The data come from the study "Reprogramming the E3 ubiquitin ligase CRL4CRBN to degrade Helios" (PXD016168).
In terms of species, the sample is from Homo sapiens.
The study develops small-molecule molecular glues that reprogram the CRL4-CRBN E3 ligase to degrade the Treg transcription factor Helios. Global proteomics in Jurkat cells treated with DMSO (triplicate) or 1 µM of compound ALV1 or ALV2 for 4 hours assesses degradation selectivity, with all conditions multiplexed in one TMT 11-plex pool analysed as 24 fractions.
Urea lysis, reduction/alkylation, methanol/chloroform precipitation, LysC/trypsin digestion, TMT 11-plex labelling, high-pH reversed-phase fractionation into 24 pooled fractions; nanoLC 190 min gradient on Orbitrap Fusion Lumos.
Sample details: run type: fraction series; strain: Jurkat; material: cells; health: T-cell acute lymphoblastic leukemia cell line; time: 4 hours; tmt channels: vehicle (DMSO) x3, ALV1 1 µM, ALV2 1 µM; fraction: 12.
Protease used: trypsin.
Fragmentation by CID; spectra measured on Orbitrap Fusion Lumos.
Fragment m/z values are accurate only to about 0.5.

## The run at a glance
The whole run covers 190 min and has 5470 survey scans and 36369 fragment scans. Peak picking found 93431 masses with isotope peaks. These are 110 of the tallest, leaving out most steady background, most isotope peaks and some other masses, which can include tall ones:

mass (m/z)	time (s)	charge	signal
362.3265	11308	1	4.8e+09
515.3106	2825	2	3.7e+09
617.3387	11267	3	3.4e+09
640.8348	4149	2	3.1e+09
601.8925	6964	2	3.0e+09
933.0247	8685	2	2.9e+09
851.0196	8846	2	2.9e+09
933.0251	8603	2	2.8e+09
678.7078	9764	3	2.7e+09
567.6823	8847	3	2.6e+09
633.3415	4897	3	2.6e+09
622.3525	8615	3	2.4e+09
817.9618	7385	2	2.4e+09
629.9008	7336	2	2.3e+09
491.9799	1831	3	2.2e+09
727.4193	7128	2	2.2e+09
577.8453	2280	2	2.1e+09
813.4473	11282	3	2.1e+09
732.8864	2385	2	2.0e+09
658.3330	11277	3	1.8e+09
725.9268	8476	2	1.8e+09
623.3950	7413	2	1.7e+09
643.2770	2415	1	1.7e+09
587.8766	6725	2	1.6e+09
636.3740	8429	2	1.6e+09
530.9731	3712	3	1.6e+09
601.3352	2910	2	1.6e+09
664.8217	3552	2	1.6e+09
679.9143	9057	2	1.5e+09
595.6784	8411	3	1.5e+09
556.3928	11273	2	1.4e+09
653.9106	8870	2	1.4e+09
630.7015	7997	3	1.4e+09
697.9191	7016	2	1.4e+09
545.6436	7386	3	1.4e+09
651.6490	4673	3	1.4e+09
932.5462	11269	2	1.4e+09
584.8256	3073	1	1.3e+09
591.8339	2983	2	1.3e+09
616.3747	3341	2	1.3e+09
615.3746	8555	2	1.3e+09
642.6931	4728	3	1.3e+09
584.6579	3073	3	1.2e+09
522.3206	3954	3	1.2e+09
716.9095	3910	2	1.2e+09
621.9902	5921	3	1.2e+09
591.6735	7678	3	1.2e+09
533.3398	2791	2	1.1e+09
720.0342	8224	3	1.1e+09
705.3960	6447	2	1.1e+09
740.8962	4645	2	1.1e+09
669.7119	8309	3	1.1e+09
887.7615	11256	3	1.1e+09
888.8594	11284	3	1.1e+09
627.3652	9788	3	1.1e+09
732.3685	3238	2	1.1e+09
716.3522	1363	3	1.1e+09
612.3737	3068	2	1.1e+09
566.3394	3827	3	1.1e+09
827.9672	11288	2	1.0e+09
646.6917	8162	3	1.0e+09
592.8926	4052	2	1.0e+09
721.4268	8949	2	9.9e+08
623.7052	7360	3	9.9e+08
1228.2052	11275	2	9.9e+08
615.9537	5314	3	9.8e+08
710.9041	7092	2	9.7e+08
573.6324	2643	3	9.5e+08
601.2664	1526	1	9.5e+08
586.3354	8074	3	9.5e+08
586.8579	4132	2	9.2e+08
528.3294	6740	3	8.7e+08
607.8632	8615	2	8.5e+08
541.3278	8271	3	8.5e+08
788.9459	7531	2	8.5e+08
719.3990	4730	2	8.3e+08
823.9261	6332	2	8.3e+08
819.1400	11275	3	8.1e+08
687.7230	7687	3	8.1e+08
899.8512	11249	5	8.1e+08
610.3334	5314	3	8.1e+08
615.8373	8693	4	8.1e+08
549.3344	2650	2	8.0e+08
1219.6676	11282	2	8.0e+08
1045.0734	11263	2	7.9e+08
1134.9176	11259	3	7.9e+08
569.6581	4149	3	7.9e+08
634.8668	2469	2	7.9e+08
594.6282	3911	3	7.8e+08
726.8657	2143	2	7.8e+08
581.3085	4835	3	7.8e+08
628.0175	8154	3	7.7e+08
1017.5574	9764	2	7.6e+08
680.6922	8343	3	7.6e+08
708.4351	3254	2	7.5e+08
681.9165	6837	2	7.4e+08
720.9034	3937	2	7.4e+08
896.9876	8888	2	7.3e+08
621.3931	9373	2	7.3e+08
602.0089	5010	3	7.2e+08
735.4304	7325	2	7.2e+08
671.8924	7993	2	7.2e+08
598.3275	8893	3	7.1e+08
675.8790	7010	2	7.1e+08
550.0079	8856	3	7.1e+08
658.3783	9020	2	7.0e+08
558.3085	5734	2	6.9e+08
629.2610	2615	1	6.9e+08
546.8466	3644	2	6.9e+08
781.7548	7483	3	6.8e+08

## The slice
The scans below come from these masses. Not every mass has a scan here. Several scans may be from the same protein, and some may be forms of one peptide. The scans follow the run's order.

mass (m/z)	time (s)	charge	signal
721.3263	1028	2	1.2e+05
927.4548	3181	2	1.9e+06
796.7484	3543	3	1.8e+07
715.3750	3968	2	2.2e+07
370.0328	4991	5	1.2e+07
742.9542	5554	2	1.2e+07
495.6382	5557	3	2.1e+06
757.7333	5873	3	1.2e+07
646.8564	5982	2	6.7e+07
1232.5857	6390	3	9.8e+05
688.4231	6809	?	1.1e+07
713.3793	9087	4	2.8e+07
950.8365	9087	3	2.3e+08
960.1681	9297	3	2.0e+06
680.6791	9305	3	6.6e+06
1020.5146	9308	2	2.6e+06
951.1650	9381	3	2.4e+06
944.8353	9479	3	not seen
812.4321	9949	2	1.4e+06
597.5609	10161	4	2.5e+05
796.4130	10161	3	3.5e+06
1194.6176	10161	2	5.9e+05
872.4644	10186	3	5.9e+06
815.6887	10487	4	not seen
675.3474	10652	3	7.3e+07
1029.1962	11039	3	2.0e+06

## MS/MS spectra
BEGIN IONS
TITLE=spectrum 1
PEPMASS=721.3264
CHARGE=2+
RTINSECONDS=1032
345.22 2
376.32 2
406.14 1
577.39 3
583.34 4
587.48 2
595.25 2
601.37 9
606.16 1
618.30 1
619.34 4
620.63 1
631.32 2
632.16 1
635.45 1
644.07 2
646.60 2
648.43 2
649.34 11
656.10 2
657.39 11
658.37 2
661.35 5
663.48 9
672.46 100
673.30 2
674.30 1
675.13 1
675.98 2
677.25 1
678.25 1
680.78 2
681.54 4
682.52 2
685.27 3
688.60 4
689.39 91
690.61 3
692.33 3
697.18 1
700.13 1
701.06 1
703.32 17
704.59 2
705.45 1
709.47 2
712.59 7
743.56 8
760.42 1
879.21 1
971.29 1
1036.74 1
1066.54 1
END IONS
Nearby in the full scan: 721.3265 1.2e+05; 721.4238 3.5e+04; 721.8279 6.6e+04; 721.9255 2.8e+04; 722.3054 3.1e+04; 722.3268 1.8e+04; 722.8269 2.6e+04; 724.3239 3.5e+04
Interpretation: [TMT6plex]-QLC[Carbamidomethyl]EM[Oxidation]EAC[Carbamidomethyl]R, 90%
From: Cerebellar degeneration-related protein 2-like (CDR2L, Q86X02)
Assignments: no assignments

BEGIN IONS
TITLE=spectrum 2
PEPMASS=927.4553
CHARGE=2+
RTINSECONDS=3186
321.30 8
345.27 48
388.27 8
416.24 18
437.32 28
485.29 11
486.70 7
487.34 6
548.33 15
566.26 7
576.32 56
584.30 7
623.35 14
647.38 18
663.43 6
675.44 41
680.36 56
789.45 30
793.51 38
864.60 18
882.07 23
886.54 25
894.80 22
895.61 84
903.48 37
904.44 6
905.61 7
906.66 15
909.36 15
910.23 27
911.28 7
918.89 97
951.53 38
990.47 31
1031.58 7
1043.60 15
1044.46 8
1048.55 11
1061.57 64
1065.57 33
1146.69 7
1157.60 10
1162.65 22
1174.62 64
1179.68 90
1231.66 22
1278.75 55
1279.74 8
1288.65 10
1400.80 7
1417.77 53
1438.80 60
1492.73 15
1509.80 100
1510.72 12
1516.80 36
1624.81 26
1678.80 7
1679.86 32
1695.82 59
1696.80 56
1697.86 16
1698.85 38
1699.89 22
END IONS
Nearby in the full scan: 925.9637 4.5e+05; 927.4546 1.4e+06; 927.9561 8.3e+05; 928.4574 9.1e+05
Interpretation: [TMT6plex]-DAC[Carbamidomethyl]VNNSALGGEVYR, 99%
From: Protein Spindly (SPDL1, Q96EA4)
Assignments: 437.32 is y3 | 566.26 is y4 | 623.35 is y5 | 680.36 is y6 | 793.51 is y7 | 864.60 is y8 | 951.53 is y9 | 1065.57 is y10 | 1179.68 is y11 | 1278.75 is y12 | 1438.80 is y13 | 1509.80 is y14 | 345.27 is b1 | 416.24 is b2 | 576.32 is b3 | 675.44 is b4 | 789.45 is b5 | 903.48 is b6 | 990.47 is b7 | 1061.57 is b8 | 1174.62 is b9 | 1231.66 is b10 | 1288.65 is b11 | 1417.77 is b12 | 1516.80 is b13 | 1679.86 is b14 | 321.30 is y2-NH3 | 663.43 is y6-NH3 | 1048.55 is y10-NH3 | 1162.65 is y11-NH3 | 1492.73 is y14-NH3 | 886.54 is b6-NH3 | 1043.60 is b8-H2O | 1157.60 is b9-NH3 | 1400.80 is b12-NH3 | 388.27 is a2 | 647.38 is a4 | 1146.69 is a9 | 548.33 is a3 or y4-H2O | 918.89 is prec-H2O++ | 904.44 is b6 iso1 | 1044.46 is b8-H2O iso1 | 1279.74 is y12 iso1 | 1510.72 is y14 iso1

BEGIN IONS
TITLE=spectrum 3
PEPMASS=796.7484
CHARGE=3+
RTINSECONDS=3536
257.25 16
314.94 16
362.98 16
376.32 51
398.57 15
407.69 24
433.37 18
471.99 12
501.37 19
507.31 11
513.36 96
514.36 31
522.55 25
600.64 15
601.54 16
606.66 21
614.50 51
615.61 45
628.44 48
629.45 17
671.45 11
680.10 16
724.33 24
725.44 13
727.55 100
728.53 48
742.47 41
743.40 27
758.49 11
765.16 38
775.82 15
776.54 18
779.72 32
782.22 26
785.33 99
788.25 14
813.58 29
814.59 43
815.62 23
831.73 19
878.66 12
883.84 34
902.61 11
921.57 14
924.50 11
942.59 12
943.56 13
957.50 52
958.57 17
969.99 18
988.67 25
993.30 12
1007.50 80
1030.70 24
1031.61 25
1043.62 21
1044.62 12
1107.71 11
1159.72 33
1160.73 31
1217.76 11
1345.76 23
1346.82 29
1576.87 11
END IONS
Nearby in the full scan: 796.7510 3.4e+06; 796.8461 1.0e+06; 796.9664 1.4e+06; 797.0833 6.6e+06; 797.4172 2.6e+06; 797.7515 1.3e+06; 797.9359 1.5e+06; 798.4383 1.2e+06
Interpretation: [TMT6plex]-GTILISSEEGETEANN[Deamidated]HK[TMT6plex], 95%
From: SUMO-activating enzyme subunit 2 (UBA2, Q9UBT2)
Assignments: 376.32 is y1 | 513.36 is y2 | 257.25 is y2++ | 628.44 is y3 | 314.94 is y3++ | 742.47 is y4 | 813.58 is y5 | 942.59 is y6 | 471.99 is y6++ | 1043.62 is y7 | 522.55 is y7++ | 680.10 is y10++ | 831.73 is y13++ | 501.37 is b3 | 614.50 is b4 | 727.55 is b5 | 814.59 is b6 | 1030.70 is b8 | 1159.72 is b9 | 1345.76 is b11 | 924.50 is y6-H2O | 779.72 is b13-H2O++ | 788.25 is y12++ or b13++ | 514.36 is y2 iso1 | 629.45 is y3 iso1 | 728.53 is b5 iso1 | 815.62 is b6 iso1 | 1044.62 is y7 iso1

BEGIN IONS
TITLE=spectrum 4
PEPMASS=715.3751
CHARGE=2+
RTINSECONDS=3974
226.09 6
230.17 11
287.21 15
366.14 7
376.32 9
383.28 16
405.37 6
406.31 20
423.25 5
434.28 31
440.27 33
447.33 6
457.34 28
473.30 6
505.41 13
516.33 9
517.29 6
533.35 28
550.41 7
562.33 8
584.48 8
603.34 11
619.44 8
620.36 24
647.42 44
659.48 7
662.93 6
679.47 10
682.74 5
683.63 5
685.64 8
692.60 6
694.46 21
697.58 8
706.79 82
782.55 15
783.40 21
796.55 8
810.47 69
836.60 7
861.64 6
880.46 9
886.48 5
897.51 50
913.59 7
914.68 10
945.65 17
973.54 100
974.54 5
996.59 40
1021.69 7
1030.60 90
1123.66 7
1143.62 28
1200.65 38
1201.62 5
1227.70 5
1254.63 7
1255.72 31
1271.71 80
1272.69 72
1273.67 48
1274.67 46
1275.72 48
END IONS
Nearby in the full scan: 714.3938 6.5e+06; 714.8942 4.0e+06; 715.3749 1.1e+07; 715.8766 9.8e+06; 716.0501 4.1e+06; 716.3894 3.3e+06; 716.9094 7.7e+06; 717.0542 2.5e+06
Interpretation: [TMT6plex]-GFVNYYGPQR, 99%
From: Pseudouridylate synthase PUS7L (PUS7L, Q9H0K6)
Assignments: 457.34 is y4 | 620.36 is y5 | 783.40 is y6 | 897.51 is y7 | 996.59 is y8 | 1143.62 is y9 | 287.21 is b1 | 434.28 is b2 | 533.35 is b3 | 647.42 is b4 | 810.47 is b5 | 973.54 is b6 | 1030.60 is b7 | 1255.72 is b9 | 383.28 is y3-NH3 | 440.27 is y4-NH3 | 603.34 is y5-NH3 | 880.46 is y7-NH3 | 516.33 is b3-NH3 | 406.31 is a2 | 505.41 is a3 | 619.44 is a4 | 1227.70 is a9 | 706.79 is prec-H2O++ | 974.54 is b6 iso1

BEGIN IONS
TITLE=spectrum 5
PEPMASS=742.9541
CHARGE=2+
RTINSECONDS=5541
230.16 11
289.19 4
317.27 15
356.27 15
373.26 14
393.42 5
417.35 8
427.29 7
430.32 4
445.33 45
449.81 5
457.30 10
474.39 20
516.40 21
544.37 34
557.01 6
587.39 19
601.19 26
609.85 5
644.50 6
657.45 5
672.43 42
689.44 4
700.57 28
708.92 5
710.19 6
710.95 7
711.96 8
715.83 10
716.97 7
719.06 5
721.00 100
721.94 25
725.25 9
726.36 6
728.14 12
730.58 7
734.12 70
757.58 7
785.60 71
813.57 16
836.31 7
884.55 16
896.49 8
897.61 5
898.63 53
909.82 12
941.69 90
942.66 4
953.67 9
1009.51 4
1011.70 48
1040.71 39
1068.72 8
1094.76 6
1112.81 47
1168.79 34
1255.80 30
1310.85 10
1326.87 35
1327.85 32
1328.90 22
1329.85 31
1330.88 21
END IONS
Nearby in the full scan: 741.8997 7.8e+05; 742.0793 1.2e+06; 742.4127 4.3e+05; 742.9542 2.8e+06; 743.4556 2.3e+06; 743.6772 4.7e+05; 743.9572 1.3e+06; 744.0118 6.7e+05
Interpretation: [TMT6plex]-SQVGAIIITPTR, 99%
From: ATP-dependent RNA helicase DDX55 (DDX55, Q8NHQ9)
Assignments: 373.26 is y3 | 474.39 is y4 | 587.39 is y5 | 700.57 is y6 | 813.57 is y7 | 884.55 is y8 | 941.69 is y9 | 1040.71 is y10 | 1168.79 is y11 | 317.27 is b1 | 445.33 is b2 | 544.37 is b3 | 672.43 is b5 | 785.60 is b6 | 898.63 is b7 | 1011.70 is b8 | 1112.81 is b9 | 1310.85 is b11 | 356.27 is y3-NH3 | 457.30 is y4-NH3 | 427.29 is b2-H2O | 1094.76 is b9-H2O | 289.19 is a1 | 417.35 is a2 | 516.40 is a3 | 644.50 is a5 | 757.58 is a6 | 734.12 is prec-H2O++ | 942.66 is y9 iso1

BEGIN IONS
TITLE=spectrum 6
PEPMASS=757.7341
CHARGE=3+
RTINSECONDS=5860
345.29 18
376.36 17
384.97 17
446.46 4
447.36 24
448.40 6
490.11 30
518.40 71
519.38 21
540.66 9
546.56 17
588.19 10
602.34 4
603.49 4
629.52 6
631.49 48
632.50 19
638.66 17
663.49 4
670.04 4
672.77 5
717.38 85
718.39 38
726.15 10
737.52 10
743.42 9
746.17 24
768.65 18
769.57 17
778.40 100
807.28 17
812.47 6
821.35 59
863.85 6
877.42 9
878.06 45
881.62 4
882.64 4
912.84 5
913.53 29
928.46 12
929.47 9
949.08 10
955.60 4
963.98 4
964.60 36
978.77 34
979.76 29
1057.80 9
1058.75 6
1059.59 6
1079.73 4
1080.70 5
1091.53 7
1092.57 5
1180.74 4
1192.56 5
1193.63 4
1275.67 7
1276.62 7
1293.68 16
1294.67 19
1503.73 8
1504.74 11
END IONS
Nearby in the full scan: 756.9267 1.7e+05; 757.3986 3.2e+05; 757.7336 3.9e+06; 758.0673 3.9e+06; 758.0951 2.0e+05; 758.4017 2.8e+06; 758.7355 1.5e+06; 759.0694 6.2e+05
Interpretation: [TMT6plex]-DPC[Carbamidomethyl]DPNYTTPLHLAAK[TMT6plex], 99%
From: Caskin-2 (CASKIN2, Q8WXE0)
Assignments: 376.36 is y1 | 447.36 is y2 | 518.40 is y3 | 631.49 is y4 | 768.65 is y5 | 384.97 is y5++ | 881.62 is y6 | 978.77 is y7 | 490.11 is y7++ | 1079.73 is y8 | 540.66 is y8++ | 1180.74 is y9 | 778.40 is y12++ | 963.98 is y15++ | 345.29 is b1 | 602.34 is b3 | 717.38 is b4 | 928.46 is b6 | 1091.53 is b7 | 1192.56 is b8 | 1293.68 is b9 | 1503.73 is b11 | 821.35 is b12++ | 877.42 is b13++ | 663.49 is y10-H2O++ | 1275.67 is b9-H2O | 1276.62 is b9-NH3 | 743.42 is b11-H2O++ | 448.40 is y2 iso1 | 519.38 is y3 iso1 | 632.50 is y4 iso1 | 718.39 is b4 iso1 | 1092.57 is b7 iso1 | 1193.63 is b8 iso1

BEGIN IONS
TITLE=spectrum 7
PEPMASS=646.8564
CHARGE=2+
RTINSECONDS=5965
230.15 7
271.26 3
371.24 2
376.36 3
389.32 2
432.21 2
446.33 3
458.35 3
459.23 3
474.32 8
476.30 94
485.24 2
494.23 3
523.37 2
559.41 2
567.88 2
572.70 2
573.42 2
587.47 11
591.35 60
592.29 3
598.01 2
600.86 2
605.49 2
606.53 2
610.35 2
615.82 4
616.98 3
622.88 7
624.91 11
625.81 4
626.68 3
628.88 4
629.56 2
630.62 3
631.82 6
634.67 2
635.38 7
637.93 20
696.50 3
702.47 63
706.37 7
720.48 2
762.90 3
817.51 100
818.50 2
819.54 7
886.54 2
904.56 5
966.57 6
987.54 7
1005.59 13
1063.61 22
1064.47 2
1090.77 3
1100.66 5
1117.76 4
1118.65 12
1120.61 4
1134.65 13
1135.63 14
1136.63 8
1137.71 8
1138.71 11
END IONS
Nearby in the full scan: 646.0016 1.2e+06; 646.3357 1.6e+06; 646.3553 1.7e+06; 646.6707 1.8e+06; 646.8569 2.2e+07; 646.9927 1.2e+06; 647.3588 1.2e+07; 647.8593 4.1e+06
Interpretation: [TMT6plex]-PFLDDSTLR, 99%
From: U4/U6 small nuclear ribonucleoprotein Prp3 (PRPF3, O43395)
Assignments: 389.32 is y3 | 476.30 is y4 | 591.35 is y5 | 706.37 is y6 | 819.54 is y7 | 966.57 is y8 | 474.32 is b2 | 587.47 is b3 | 702.47 is b4 | 817.51 is b5 | 904.56 is b6 | 1005.59 is b7 | 1118.65 is b8 | 271.26 is y2-NH3 | 371.24 is y3-H2O | 458.35 is y4-H2O | 459.23 is y4-NH3 | 573.42 is y5-H2O | 886.54 is b6-H2O | 987.54 is b7-H2O | 1100.66 is b8-H2O | 446.33 is a2 | 559.41 is a3 | 637.93 is prec-H2O++ | 592.29 is y5 iso1 | 818.50 is b5 iso1

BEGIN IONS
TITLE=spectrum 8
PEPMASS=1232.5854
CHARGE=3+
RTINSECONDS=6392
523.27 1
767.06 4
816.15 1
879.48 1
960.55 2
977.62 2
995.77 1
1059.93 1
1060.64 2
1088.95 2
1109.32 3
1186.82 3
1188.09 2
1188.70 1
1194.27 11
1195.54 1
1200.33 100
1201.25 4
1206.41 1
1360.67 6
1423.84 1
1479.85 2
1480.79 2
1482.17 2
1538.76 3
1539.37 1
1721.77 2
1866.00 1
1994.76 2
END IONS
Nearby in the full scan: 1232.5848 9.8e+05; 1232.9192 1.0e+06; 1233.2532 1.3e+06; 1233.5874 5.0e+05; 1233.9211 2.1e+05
Interpretation: [TMT6plex]-S[Phospho]HSLSRPGPTEGDAEGEAEGPVGSTLGSYATLTR, 45%; [TMT6plex]-SHS[Phospho]LSRPGPTEGDAEGEAEGPVGSTLGSYATLTR, 30%; [TMT6plex]-SHSLS[Phospho]RPGPTEGDAEGEAEGPVGSTLGSYATLTR, 10%
The peaks do not settle the modification site.
From: Caskin-2 (CASKIN2, Q8WXE0)
Assignments, taking the likeliest candidate: 1479.85 is y15 | 1866.00 is y19 | 1482.17 is y30++ | 977.62 is b6 | 1109.32 is b19++ | 523.27 is b3-H3PO4 | 879.48 is b6-H3PO4 | 767.06 is b13-H3PO4++ | 1186.82 is b22-H3PO4++ | 1200.33 is prec-H3PO4+++ | 1480.79 is y15 iso1

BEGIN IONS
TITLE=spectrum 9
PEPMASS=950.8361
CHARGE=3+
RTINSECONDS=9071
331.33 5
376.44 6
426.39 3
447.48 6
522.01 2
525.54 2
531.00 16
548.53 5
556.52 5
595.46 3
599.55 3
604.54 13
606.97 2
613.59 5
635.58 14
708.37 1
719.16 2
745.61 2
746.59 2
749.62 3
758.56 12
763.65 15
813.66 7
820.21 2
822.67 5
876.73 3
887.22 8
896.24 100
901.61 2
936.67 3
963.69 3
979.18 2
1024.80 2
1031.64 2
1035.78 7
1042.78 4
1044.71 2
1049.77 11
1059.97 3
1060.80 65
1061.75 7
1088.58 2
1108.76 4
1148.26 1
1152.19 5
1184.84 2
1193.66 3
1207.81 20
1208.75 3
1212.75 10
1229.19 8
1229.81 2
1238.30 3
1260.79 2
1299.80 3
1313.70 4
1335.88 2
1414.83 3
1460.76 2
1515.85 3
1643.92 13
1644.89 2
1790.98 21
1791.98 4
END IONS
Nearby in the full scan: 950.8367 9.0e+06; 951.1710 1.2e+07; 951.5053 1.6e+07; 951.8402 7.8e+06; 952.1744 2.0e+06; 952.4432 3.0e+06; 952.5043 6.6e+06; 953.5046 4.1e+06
Interpretation: [TMT6plex]-TPQGPPEIYSDTQFPSLQSTAK[TMT6plex], 99%
From: Protein CDV3 homolog (CDV3, Q9UKY7)
Assignments: 376.44 is y1 | 447.48 is y2 | 548.53 is y3 | 635.58 is y4 | 763.65 is y5 | 876.73 is y6 | 963.69 is y7 | 1060.80 is y8 | 531.00 is y8++ | 1207.81 is y9 | 604.54 is y9++ | 1335.88 is y10 | 820.21 is y13++ | 1260.79 is y21++ | 331.33 is b1 | 556.52 is b3 | 613.59 is b4 | 936.67 is b7 | 1049.77 is b8 | 1212.75 is b9 | 1299.80 is b10 | 1414.83 is b11 | 1515.85 is b12 | 758.56 is b12++ | 1643.92 is b13 | 822.67 is b13++ | 1790.98 is b14 | 896.24 is b14++ | 1044.71 is b17++ | 1108.76 is b18++ | 1152.19 is b19++ | 1238.30 is b21++ | 746.59 is y5-NH3 | 1042.78 is y8-H2O | 595.46 is b4-H2O | 749.62 is b12-H2O++ | 813.66 is b13-H2O++ | 887.22 is b14-H2O++ | 1035.78 is b17-H2O++ | 1184.84 is a9 | 1061.75 is y8 iso1 | 1208.75 is y9 iso1 | 1644.89 is b13 iso1 | 1791.98 is b14 iso1

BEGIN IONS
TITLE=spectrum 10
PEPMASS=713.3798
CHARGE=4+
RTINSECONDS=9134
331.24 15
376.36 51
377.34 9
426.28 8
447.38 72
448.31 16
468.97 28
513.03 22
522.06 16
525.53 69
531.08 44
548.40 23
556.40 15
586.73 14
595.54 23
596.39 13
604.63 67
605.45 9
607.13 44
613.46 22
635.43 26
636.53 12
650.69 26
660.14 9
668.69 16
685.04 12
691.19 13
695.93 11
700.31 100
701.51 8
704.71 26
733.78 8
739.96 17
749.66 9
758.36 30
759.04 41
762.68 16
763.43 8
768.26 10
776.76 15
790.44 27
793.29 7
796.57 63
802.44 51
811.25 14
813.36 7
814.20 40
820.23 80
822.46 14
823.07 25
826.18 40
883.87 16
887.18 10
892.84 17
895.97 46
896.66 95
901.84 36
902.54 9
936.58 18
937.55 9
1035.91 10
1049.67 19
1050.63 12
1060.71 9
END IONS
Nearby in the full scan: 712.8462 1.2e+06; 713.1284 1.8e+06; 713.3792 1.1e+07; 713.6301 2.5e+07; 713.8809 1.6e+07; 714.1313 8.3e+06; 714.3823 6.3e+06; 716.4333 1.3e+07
The same neutral mass as scan 9, in a different charge state. Recurring here: scan 9's y2, y3, y4, y5, y8, y8++, y9++ and y13++.
Interpretation: [TMT6plex]-TPQGPPEIYSDTQFPSLQSTAK[TMT6plex], 99%
From: Protein CDV3 homolog (CDV3, Q9UKY7)
Assignments: 376.36 is y1 | 447.38 is y2 | 548.40 is y3 | 635.43 is y4 | 763.43 is y5 | 1060.71 is y8 | 531.08 is y8++ | 604.63 is y9++ | 776.76 is y12++ | 820.23 is y13++ | 901.84 is y14++ | 331.24 is b1 | 556.40 is b3 | 613.46 is b4 | 936.58 is b7 | 1049.67 is b8 | 758.36 is b12++ | 822.46 is b13++ | 895.97 is b14++ | 790.44 is b6-NH3 | 749.66 is b12-H2O++ | 813.36 is b13-H2O++ | 887.18 is b14-H2O++ | 377.34 is y1 iso1 | 448.31 is y2 iso1 | 636.53 is y4 iso1 | 937.55 is b7 iso1 | 1050.63 is b8 iso1

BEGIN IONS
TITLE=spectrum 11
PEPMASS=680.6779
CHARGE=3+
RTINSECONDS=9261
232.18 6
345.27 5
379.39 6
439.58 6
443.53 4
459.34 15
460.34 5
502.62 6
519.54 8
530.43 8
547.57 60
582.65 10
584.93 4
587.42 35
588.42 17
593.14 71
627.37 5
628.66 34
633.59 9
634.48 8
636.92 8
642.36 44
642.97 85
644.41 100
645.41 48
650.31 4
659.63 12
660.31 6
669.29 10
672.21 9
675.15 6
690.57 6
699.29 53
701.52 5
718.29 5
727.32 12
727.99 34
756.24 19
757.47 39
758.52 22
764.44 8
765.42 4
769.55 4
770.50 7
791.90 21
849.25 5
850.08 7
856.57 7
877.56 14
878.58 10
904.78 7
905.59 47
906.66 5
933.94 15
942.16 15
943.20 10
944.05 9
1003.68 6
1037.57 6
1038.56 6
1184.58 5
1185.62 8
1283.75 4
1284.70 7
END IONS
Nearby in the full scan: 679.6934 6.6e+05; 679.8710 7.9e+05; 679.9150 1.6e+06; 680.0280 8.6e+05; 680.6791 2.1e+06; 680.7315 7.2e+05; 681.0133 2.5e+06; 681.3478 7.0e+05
Interpretation: [TMT6plex]-FDTGNLC[Carbamidomethyl]M[Oxidation]VIGGANLGR, 99%
From: Small ribosomal subunit protein eS4, Y isoform 1 (RPS4Y1, P22090)
Assignments: 232.18 is y2 | 345.27 is y3 | 459.34 is y4 | 530.43 is y5 | 587.42 is y6 | 644.41 is y7 | 757.47 is y8 | 379.39 is y8++ | 856.57 is y9 | 1003.68 is y10 | 502.62 is y10++ | 582.65 is y11++ | 650.31 is b4 | 764.44 is b5 | 877.56 is b6 | 1037.57 is b7 | 1184.58 is b8 | 593.14 is b8++ | 1283.75 is b9 | 642.36 is b9++ | 699.29 is b10++ | 727.32 is b11++ | 756.24 is b12++ | 933.94 is b16++ | 627.37 is y7-NH3 | 633.59 is b9-H2O++ | 460.34 is y4 iso1 | 588.42 is y6 iso1 | 645.41 is y7 iso1 | 758.52 is y8 iso1 | 765.42 is b5 iso1 | 878.58 is b6 iso1

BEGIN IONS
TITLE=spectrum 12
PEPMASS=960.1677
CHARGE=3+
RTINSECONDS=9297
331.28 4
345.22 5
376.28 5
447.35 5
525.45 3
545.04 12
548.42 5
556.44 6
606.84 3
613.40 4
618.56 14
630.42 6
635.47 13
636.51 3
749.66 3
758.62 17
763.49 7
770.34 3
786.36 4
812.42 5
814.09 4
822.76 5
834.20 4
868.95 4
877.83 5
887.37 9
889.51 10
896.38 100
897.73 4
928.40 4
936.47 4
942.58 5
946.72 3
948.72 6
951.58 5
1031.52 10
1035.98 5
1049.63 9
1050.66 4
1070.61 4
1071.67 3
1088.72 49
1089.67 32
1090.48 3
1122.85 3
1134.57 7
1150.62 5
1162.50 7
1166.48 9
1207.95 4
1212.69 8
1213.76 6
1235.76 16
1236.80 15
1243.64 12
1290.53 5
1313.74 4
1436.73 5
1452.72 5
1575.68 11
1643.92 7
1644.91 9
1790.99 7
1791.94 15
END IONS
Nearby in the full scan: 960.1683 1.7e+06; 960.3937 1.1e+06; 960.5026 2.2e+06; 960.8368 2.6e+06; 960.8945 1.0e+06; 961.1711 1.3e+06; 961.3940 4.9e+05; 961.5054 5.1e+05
Compared with scan 10, this peptide measures about 27.99 Da heavier. Shared peaks include that scan's b8, b12++, b14++, y1, y2, y3, y4 and y5. Shifted by that mass, divided by the ion's charge: that scan's y8 to 1088.72, y8++ to 545.04, y9++ to 618.56, y13++ to 834.20.
Interpretation: [TMT6plex]-TPQGPPEIYSDTQFPS[Formyl]LQSTAK[TMT6plex], 85%
From: Protein CDV3 homolog (CDV3, Q9UKY7)
Assignments: 376.28 is y1 | 447.35 is y2 | 548.42 is y3 | 635.47 is y4 | 763.49 is y5 | 1088.72 is y8 | 545.04 is y8++ | 1235.76 is y9 | 618.56 is y9++ | 834.20 is y13++ | 331.28 is b1 | 556.44 is b3 | 613.40 is b4 | 936.47 is b7 | 1049.63 is b8 | 1212.69 is b9 | 758.62 is b12++ | 1643.92 is b13 | 1790.99 is b14 | 896.38 is b14++ | 1122.85 is b18++ | 1166.48 is b19++ | 1070.61 is y8-H2O | 1031.52 is b8-H2O | 887.37 is b14-H2O++ or b14-NH3++ | 636.51 is y4 iso1 | 1050.66 is b8 iso1 | 1089.67 is y8 iso1 | 1213.76 is b9 iso1 | 1236.80 is y9 iso1

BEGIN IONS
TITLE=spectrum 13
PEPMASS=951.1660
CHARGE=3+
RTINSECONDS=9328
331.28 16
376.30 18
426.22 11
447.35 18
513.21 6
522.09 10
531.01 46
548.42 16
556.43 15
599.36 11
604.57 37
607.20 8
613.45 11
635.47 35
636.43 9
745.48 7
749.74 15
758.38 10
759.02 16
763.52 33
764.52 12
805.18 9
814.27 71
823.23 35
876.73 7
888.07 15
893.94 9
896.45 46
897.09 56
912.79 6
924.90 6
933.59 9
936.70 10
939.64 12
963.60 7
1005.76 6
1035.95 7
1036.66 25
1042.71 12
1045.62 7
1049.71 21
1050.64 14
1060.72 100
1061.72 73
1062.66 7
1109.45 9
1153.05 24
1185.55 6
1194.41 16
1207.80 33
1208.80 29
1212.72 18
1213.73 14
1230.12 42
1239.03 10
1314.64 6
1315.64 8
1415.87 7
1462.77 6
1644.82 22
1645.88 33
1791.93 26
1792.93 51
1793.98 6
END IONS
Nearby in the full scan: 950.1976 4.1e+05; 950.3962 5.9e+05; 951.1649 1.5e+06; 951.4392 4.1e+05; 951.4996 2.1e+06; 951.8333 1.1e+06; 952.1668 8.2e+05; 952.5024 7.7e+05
Compared with scan 10, the neutral mass is about 0.99 Da heavier. The peaks in common include scan 10's y1, y2, y3, y4, y5, y8, y8++ and y9++.
Interpretation: [TMT6plex]-TPQGPPEIYSDTQ[Deamidated]FPSLQSTAK[TMT6plex], 70%
From: Protein CDV3 homolog (CDV3, Q9UKY7), if the peptide is right
Assignments: 376.30 is y1 | 447.35 is y2 | 548.42 is y3 | 635.47 is y4 | 763.52 is y5 | 876.73 is y6 | 963.60 is y7 | 1060.72 is y8 | 531.01 is y8++ | 1207.80 is y9 | 604.57 is y9++ | 331.28 is b1 | 556.43 is b3 | 613.45 is b4 | 1049.71 is b8 | 758.38 is b12++ | 1644.82 is b13 | 823.23 is b13++ | 1791.93 is b14 | 896.45 is b14++ | 1109.45 is b18++ | 1153.05 is b19++ | 1239.03 is b21++ | 745.48 is y5-H2O | 1042.71 is y8-H2O | 749.74 is b12-H2O++ | 814.27 is b13-H2O++ | 1035.95 is b17-H2O++ | 1194.41 is b20-H2O++ | 936.70 is b7 or b15-NH3++ | 1212.72 is b9 or y20++ | 636.43 is y4 iso1 | 764.52 is y5 iso1 | 1050.64 is b8 iso1 | 1061.72 is y8 iso1 | 1208.80 is y9 iso1

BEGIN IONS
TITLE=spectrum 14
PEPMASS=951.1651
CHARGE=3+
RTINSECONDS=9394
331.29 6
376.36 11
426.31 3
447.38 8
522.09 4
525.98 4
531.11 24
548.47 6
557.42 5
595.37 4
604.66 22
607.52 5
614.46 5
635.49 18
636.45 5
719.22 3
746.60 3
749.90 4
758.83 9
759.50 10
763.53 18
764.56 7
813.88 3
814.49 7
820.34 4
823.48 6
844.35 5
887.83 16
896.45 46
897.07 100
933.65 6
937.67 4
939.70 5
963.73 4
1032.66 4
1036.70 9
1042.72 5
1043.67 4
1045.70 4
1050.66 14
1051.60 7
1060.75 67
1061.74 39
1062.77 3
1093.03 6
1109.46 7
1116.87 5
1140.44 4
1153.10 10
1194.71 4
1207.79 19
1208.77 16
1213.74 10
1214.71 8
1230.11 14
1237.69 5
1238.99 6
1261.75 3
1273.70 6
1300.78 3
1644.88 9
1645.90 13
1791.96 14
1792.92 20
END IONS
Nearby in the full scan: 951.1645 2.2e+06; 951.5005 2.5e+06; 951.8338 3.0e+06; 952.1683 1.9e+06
Compared with scan 10, this peptide measures about 0.98 Da heavier. The peaks in common include that scan's y1, y2, y3, y4, y5, y8, y8++ and y9++.
Interpretation: [TMT6plex]-TPQ[Deamidated]GPPEIYSDTQFPSLQSTAK[TMT6plex], 95%
From: Protein CDV3 homolog (CDV3, Q9UKY7)
Assignments: 376.36 is y1 | 447.38 is y2 | 548.47 is y3 | 635.49 is y4 | 763.53 is y5 | 963.73 is y7 | 1060.75 is y8 | 531.11 is y8++ | 1207.79 is y9 | 604.66 is y9++ | 719.22 is y11++ | 331.29 is b1 | 557.42 is b3 | 614.46 is b4 | 937.67 is b7 | 1050.66 is b8 | 1213.74 is b9 | 1300.78 is b10 | 758.83 is b12++ | 1644.88 is b13 | 1791.96 is b14 | 896.45 is b14++ | 746.60 is y5-NH3 | 1042.72 is y8-H2O | 1032.66 is b8-H2O | 749.90 is b12-H2O++ | 636.45 is y4 iso1 | 764.56 is y5 iso1 | 1051.60 is b8 iso1 | 1061.74 is y8 iso1 | 1208.77 is y9 iso1 | 1214.71 is b9 iso1

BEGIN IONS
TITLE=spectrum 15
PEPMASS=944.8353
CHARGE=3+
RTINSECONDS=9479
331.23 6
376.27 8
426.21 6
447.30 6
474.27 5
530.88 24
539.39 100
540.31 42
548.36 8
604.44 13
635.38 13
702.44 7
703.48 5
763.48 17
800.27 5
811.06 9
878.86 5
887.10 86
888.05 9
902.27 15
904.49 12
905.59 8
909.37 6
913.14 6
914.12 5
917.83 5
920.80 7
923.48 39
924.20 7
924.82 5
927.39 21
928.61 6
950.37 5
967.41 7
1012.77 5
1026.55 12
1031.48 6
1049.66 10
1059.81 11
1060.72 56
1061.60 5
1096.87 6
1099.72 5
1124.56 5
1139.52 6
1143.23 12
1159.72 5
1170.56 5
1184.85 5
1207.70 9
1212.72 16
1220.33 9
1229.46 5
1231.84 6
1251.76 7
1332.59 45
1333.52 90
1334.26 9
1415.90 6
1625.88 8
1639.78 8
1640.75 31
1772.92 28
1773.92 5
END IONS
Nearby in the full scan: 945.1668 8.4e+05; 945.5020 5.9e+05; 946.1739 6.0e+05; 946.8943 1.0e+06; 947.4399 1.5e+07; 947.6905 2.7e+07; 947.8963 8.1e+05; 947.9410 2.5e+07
Interpretation: [TMT6plex]-TPQGPPEIYSD[Dehydrated]TQFPSLQSTAK[TMT6plex], 40%; [TMT6plex]-TPQGPPEIYSDT[Dehydrated]QFPSLQSTAK[TMT6plex], 30%; [TMT6plex]-TPQGPPEIYS[Dehydrated]DTQFPSLQSTAK[TMT6plex], 20%
The peaks do not settle the modification site.
From: Protein CDV3 homolog (CDV3, Q9UKY7)
Assignments, taking the likeliest candidate: 376.27 is y1 | 447.30 is y2 | 548.36 is y3 | 635.38 is y4 | 763.48 is y5 | 1060.72 is y8 | 530.88 is y8++ | 1207.70 is y9 | 604.44 is y9++ | 811.06 is y13++ | 1251.76 is y21++ | 331.23 is b1 | 1049.66 is b8 | 1212.72 is b9 | 1625.88 is b13 | 1772.92 is b14 | 887.10 is b14++ | 1099.72 is b18++ | 1143.23 is b19++ | 539.39 is b3-NH3 | 1026.55 is b17-H2O++ | 1220.33 is b21-H2O++ | 540.31 is b3-NH3 iso1 | 1061.60 is y8 iso1 | 1773.92 is b14 iso1

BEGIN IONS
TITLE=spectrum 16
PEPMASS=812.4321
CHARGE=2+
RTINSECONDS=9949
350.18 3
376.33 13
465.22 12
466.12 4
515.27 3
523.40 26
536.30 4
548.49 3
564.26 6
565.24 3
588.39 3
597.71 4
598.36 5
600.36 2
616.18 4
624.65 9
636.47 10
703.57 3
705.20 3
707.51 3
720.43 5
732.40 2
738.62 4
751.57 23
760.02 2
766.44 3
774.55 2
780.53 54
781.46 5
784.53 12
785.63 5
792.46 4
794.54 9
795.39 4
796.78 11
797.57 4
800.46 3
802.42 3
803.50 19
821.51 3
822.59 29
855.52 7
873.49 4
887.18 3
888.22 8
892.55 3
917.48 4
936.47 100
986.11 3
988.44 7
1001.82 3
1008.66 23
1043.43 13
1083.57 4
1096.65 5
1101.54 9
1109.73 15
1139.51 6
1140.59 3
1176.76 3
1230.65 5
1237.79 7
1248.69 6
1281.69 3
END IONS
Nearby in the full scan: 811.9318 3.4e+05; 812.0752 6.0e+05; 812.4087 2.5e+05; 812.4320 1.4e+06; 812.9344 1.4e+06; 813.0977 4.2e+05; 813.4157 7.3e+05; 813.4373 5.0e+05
Interpretation: LASDGATWADIFK[TMT6plex], 99%
From: Putative phospholipase B-like 2 (PLBD2, Q8NHP8)
Assignments: 376.33 is y1 | 523.40 is y2 | 636.47 is y3 | 751.57 is y4 | 822.59 is y5 | 1008.66 is y6 | 1109.73 is y7 | 1237.79 is y9 | 720.43 is y11++ | 515.27 is b6 | 802.42 is b8 | 873.49 is b9 | 988.44 is b10 | 1101.54 is b11 | 1248.69 is b12 | 598.36 is b7-H2O | 784.53 is b8-H2O | 855.52 is b9-H2O | 1083.57 is b11-H2O | 1230.65 is b12-H2O | 588.39 is a7 | 803.50 is prec-H2O++ | 785.63 is b8-H2O iso1

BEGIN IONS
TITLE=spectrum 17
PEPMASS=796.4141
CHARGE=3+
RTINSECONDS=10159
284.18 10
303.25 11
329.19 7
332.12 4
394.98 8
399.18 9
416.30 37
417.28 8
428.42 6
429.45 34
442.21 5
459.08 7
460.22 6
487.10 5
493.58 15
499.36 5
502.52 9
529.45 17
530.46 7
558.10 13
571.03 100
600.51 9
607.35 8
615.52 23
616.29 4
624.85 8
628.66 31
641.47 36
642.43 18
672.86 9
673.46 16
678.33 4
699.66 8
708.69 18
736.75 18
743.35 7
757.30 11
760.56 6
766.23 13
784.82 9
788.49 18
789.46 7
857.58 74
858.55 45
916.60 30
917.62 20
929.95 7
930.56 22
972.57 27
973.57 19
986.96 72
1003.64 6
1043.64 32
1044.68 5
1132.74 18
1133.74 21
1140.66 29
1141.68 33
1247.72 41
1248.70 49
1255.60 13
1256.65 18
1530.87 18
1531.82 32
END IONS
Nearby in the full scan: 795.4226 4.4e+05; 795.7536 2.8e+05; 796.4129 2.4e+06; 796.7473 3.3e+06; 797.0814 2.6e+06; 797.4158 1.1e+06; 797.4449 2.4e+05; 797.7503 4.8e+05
Interpretation: [TMT6plex]-VVAAAFQSEDPADPC[Carbamidomethyl]ALLQR, 99%
From: ATP-dependent RNA helicase DDX51 (DDX51, Q8N8A6)
Assignments: 303.25 is y2 | 416.30 is y3 | 529.45 is y4 | 600.51 is y5 | 857.58 is y7 | 429.45 is y7++ | 972.57 is y8 | 487.10 is y8++ | 1043.64 is y9 | 1140.66 is y10 | 571.03 is y10++ | 1255.60 is y11 | 628.66 is y11++ | 736.75 is y13++ | 329.19 is b1 | 428.42 is b2 | 499.36 is b3 | 641.47 is b5 | 788.49 is b6 | 394.98 is b6++ | 916.60 is b7 | 1003.64 is b8 | 502.52 is b8++ | 1132.74 is b9 | 1247.72 is b10 | 672.86 is b11++ | 708.69 is b12++ | 1530.87 is b13 | 766.23 is b13++ | 929.95 is b16++ | 986.96 is b17++ | 615.52 is b10-H2O++ | 699.66 is b12-H2O++ | 417.28 is y3 iso1 | 530.46 is y4 iso1 | 642.43 is b5 iso1 | 789.46 is b6 iso1 | 858.55 is y7 iso1 | 917.62 is b7 iso1 | 973.57 is y8 iso1 | 1044.68 is y9 iso1

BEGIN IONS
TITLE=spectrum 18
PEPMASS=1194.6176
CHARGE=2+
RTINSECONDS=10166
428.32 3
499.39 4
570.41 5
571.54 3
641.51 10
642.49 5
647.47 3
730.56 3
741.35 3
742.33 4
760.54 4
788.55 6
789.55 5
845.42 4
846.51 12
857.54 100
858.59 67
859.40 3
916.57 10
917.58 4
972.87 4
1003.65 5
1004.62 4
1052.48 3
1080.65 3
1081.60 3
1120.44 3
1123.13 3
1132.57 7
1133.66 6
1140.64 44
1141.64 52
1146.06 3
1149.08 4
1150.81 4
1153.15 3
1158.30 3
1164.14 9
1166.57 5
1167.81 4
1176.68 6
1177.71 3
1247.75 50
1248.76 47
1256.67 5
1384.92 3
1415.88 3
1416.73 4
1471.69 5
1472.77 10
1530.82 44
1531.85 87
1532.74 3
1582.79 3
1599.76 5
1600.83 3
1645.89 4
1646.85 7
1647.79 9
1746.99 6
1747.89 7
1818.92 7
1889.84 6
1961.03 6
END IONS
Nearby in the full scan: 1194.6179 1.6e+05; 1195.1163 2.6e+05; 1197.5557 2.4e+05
Interpretation: [TMT6plex]-VVAAAFQSEDPADPC[Carbamidomethyl]ALLQR via the M+1 peak, 95%
From: ATP-dependent RNA helicase DDX51 (DDX51, Q8N8A6)
Assignments: 857.54 is y7 | 1140.64 is y10 | 1471.69 is y13 | 1599.76 is y14 | 1746.99 is y15 | 428.32 is b2 | 499.39 is b3 | 570.41 is b4 | 641.51 is b5 | 788.55 is b6 | 916.57 is b7 | 1003.65 is b8 | 1132.57 is b9 | 1247.75 is b10 | 1415.88 is b12 | 1530.82 is b13 | 1582.79 is y14-NH3 | 642.49 is b5 iso1 | 858.59 is y7 iso1 | 917.58 is b7 iso1 | 1248.76 is b10 iso1 | 1416.73 is b12 iso1 | 1600.83 is y14 iso1 | 1747.89 is y15 iso1

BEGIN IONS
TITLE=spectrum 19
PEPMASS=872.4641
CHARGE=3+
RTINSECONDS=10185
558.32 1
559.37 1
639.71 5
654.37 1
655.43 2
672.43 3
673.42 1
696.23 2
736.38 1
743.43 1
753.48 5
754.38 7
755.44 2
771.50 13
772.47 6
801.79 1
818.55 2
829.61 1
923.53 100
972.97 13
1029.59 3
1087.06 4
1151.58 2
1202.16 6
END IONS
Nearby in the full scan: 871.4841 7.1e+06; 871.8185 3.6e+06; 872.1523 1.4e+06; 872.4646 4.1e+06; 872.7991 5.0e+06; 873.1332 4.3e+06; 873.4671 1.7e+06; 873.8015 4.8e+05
Interpretation: NVTEDLVPIEDIPDVHPDLQK[TMT6plex], 90%
From: ATP-dependent RNA helicase DDX51 (DDX51, Q8N8A6)
Assignments: 639.71 is y9++ | 696.23 is y10++ | 972.97 is y15++ | 1087.06 is y17++ | 1151.58 is y18++ | 672.43 is b6 | 771.50 is b7 | 754.38 is b7-NH3 | 673.42 is b6 iso1 | 755.44 is b7-NH3 iso1 | 772.47 is b7 iso1

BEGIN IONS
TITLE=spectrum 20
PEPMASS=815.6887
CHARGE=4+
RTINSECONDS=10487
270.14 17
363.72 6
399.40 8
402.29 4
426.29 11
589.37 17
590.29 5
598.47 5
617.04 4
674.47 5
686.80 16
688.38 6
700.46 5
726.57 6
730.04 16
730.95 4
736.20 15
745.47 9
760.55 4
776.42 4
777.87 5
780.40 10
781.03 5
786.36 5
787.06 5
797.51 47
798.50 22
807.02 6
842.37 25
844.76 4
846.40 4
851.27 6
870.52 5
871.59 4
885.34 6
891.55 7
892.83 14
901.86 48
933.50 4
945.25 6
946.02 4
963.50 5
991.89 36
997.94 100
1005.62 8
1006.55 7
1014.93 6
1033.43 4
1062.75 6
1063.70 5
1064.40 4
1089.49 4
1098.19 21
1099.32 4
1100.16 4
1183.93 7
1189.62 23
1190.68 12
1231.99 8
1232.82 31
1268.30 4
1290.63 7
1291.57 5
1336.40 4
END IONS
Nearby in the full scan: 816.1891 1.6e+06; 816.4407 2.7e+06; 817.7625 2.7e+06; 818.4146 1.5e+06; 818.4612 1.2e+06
Interpretation: [TMT6plex]-TAPVQAPPAPVIVTETPEPAMTSGVYRPPG, 99%
From: Protein CDV3 homolog (CDV3, Q9UKY7)
Assignments: 270.14 is y3 | 426.29 is y4 | 589.37 is y5 | 688.38 is y6 | 745.47 is y7 | 933.50 is y9 | 617.04 is y12++ | 730.04 is y14++ | 780.40 is y15++ | 945.25 is y18++ | 402.29 is b2 | 598.47 is b4 | 726.57 is b5 | 797.51 is b6 | 399.40 is b6++ | 1062.75 is b9 | 736.20 is b13++ | 901.86 is b16++ | 1336.40 is b25++ | 892.83 is b16-H2O++ | 1005.62 is b18-H2O++ | 590.29 is y5 iso1 | 798.50 is b6 iso1 | 1063.70 is b9 iso1

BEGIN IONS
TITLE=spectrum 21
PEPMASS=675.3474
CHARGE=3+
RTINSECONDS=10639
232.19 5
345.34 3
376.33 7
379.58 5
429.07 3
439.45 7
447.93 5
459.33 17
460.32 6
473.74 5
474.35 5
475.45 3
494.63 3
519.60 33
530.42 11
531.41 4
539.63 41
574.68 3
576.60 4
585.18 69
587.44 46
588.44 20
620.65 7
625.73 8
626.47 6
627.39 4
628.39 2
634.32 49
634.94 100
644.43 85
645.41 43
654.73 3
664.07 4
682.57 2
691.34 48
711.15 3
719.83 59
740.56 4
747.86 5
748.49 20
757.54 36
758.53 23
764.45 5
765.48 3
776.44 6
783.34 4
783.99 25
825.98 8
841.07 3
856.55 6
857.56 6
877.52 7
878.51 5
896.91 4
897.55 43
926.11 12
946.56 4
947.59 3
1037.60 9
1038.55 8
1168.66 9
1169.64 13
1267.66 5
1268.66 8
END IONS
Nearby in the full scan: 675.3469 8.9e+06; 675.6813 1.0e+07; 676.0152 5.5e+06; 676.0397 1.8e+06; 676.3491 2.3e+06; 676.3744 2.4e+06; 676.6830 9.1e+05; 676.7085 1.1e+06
Compared with scan 11, the neutral mass is about 15.99 Da lighter. The peaks in common include that scan's y2, y3, y4, y5, y6, y7, y8 and y9. Moved by the same mass, divided by the ion's charge: that scan's b8 to 1168.66, b8++ to 585.18, b9 to 1267.66, b9++ to 634.32, b10++ to 691.34.
Interpretation: [TMT6plex]-FDTGNLC[Carbamidomethyl]MVIGGANLGR, 99%
From: Small ribosomal subunit protein eS4, Y isoform 1 (RPS4Y1, P22090)
Assignments: 232.19 is y2 | 345.34 is y3 | 459.33 is y4 | 530.42 is y5 | 587.44 is y6 | 644.43 is y7 | 757.54 is y8 | 856.55 is y9 | 429.07 is y9++ | 764.45 is b5 | 877.52 is b6 | 1037.60 is b7 | 1168.66 is b8 | 585.18 is b8++ | 1267.66 is b9 | 634.32 is b9++ | 691.34 is b10++ | 719.83 is b11++ | 626.47 is y7-H2O | 474.35 is b2-H2O | 460.32 is y4 iso1 | 531.41 is y5 iso1 | 588.44 is y6 iso1 | 645.41 is y7 iso1 | 765.48 is b5 iso1 | 878.51 is b6 iso1

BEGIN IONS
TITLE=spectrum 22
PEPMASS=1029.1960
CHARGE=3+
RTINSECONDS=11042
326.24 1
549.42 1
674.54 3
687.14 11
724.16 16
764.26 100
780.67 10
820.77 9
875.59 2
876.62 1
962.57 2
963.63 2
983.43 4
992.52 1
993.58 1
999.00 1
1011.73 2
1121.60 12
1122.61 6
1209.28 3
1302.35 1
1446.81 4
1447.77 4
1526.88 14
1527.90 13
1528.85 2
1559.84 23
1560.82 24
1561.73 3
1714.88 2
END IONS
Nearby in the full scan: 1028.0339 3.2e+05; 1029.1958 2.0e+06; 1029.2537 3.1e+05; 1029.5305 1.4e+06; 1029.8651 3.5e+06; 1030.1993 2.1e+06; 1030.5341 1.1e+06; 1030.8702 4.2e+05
Interpretation: [TMT6plex]-FEEVEEEPEVIPGPPSESPGMLTK[TMT6plex], 90%
From: U4/U6 small nuclear ribonucleoprotein Prp3 (PRPF3, O43395)
Assignments: 875.59 is y6 | 962.57 is y7 | 687.14 is y11++ | 1526.88 is y13 | 764.26 is y13++ | 820.77 is y14++ | 983.43 is y17++ | 992.52 is b6 | 1121.60 is b7 | 674.54 is b9++ | 1446.81 is b10 | 724.16 is b10++ | 1559.84 is b11 | 780.67 is b11++ | 876.62 is y6 iso1 | 963.63 is y7 iso1 | 1122.61 is b7 iso1 | 1447.77 is b10 iso1 | 1527.90 is y13 iso1 | 1560.82 is b11 iso1

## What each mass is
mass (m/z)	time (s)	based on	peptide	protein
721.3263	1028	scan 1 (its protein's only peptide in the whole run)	[TMT6plex]-QLC[Carbamidomethyl]EM[Oxidation]EAC[Carbamidomethyl]R	CDR2L (rests on one peptide)
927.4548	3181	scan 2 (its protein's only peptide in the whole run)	[TMT6plex]-DAC[Carbamidomethyl]VNNSALGGEVYR	SPDL1 (rests on one peptide)
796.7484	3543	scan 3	[TMT6plex]-GTILISSEEGETEANN[Deamidated]HK[TMT6plex]	UBA2
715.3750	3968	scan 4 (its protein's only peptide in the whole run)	[TMT6plex]-GFVNYYGPQR	PUS7L (rests on one peptide)
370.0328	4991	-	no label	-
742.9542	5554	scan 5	[TMT6plex]-SQVGAIIITPTR	DDX55
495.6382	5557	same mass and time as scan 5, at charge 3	[TMT6plex]-SQVGAIIITPTR	DDX55
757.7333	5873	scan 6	[TMT6plex]-DPC[Carbamidomethyl]DPNYTTPLHLAAK[TMT6plex]	CASKIN2
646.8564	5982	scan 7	[TMT6plex]-PFLDDSTLR	PRPF3
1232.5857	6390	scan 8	[TMT6plex]-S[Phospho]HSLSRPGPTEGDAEGEAEGPVGSTLGSYATLTR (site uncertain)	CASKIN2
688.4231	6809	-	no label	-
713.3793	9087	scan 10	[TMT6plex]-TPQGPPEIYSDTQFPSLQSTAK[TMT6plex]	CDV3
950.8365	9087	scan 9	[TMT6plex]-TPQGPPEIYSDTQFPSLQSTAK[TMT6plex]	CDV3
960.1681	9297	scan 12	[TMT6plex]-TPQGPPEIYSDTQFPS[Formyl]LQSTAK[TMT6plex]	CDV3
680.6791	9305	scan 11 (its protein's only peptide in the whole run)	[TMT6plex]-FDTGNLC[Carbamidomethyl]M[Oxidation]VIGGANLGR	RPS4Y1 (rests on one peptide)
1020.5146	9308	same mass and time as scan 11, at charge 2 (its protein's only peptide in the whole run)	[TMT6plex]-FDTGNLC[Carbamidomethyl]M[Oxidation]VIGGANLGR	RPS4Y1 (rests on one peptide)
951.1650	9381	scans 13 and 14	[TMT6plex]-TPQ[Deamidated]GPPEIYSDTQFPSLQSTAK[TMT6plex]	CDV3
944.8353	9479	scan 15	[TMT6plex]-TPQGPPEIYSD[Dehydrated]TQFPSLQSTAK[TMT6plex] (site uncertain)	CDV3
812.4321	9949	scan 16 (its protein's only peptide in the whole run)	LASDGATWADIFK[TMT6plex]	PLBD2 (rests on one peptide)
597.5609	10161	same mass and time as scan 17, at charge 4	[TMT6plex]-VVAAAFQSEDPADPC[Carbamidomethyl]ALLQR	DDX51
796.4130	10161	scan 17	[TMT6plex]-VVAAAFQSEDPADPC[Carbamidomethyl]ALLQR	DDX51
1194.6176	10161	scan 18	[TMT6plex]-VVAAAFQSEDPADPC[Carbamidomethyl]ALLQR via the M+1 peak	DDX51
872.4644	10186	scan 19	NVTEDLVPIEDIPDVHPDLQK[TMT6plex]	DDX51
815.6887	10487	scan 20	[TMT6plex]-TAPVQAPPAPVIVTETPEPAMTSGVYRPPG	CDV3
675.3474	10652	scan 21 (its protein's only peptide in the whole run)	[TMT6plex]-FDTGNLC[Carbamidomethyl]MVIGGANLGR	RPS4Y1 (rests on one peptide)
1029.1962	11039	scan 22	[TMT6plex]-FEEVEEEPEVIPGPPSESPGMLTK[TMT6plex]	PRPF3

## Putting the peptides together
- Scans 6 and 8: 2 peptides of Caskin-2 (CASKIN2, Q8WXE0). These scans cover residues 183-198 and 798-831 of its 1202 residues.
- Scans 7 and 22: 2 peptides of U4/U6 small nuclear ribonucleoprotein Prp3 (PRPF3, O43395). These scans cover residues 53-61 and 116-139 of its 683 residues.
- Scans 9, 10, 12, 14, 15 and 20: 2 peptides of Protein CDV3 homolog (CDV3, Q9UKY7). These scans cover residues 144-173 and 182-203 of its 258 residues. Scan 13 may belong here too.
- Scans 17, 18 and 19: 2 peptides of ATP-dependent RNA helicase DDX51 (DDX51, Q8N8A6). These scans cover residues 191-211 and 388-407 of its 666 residues.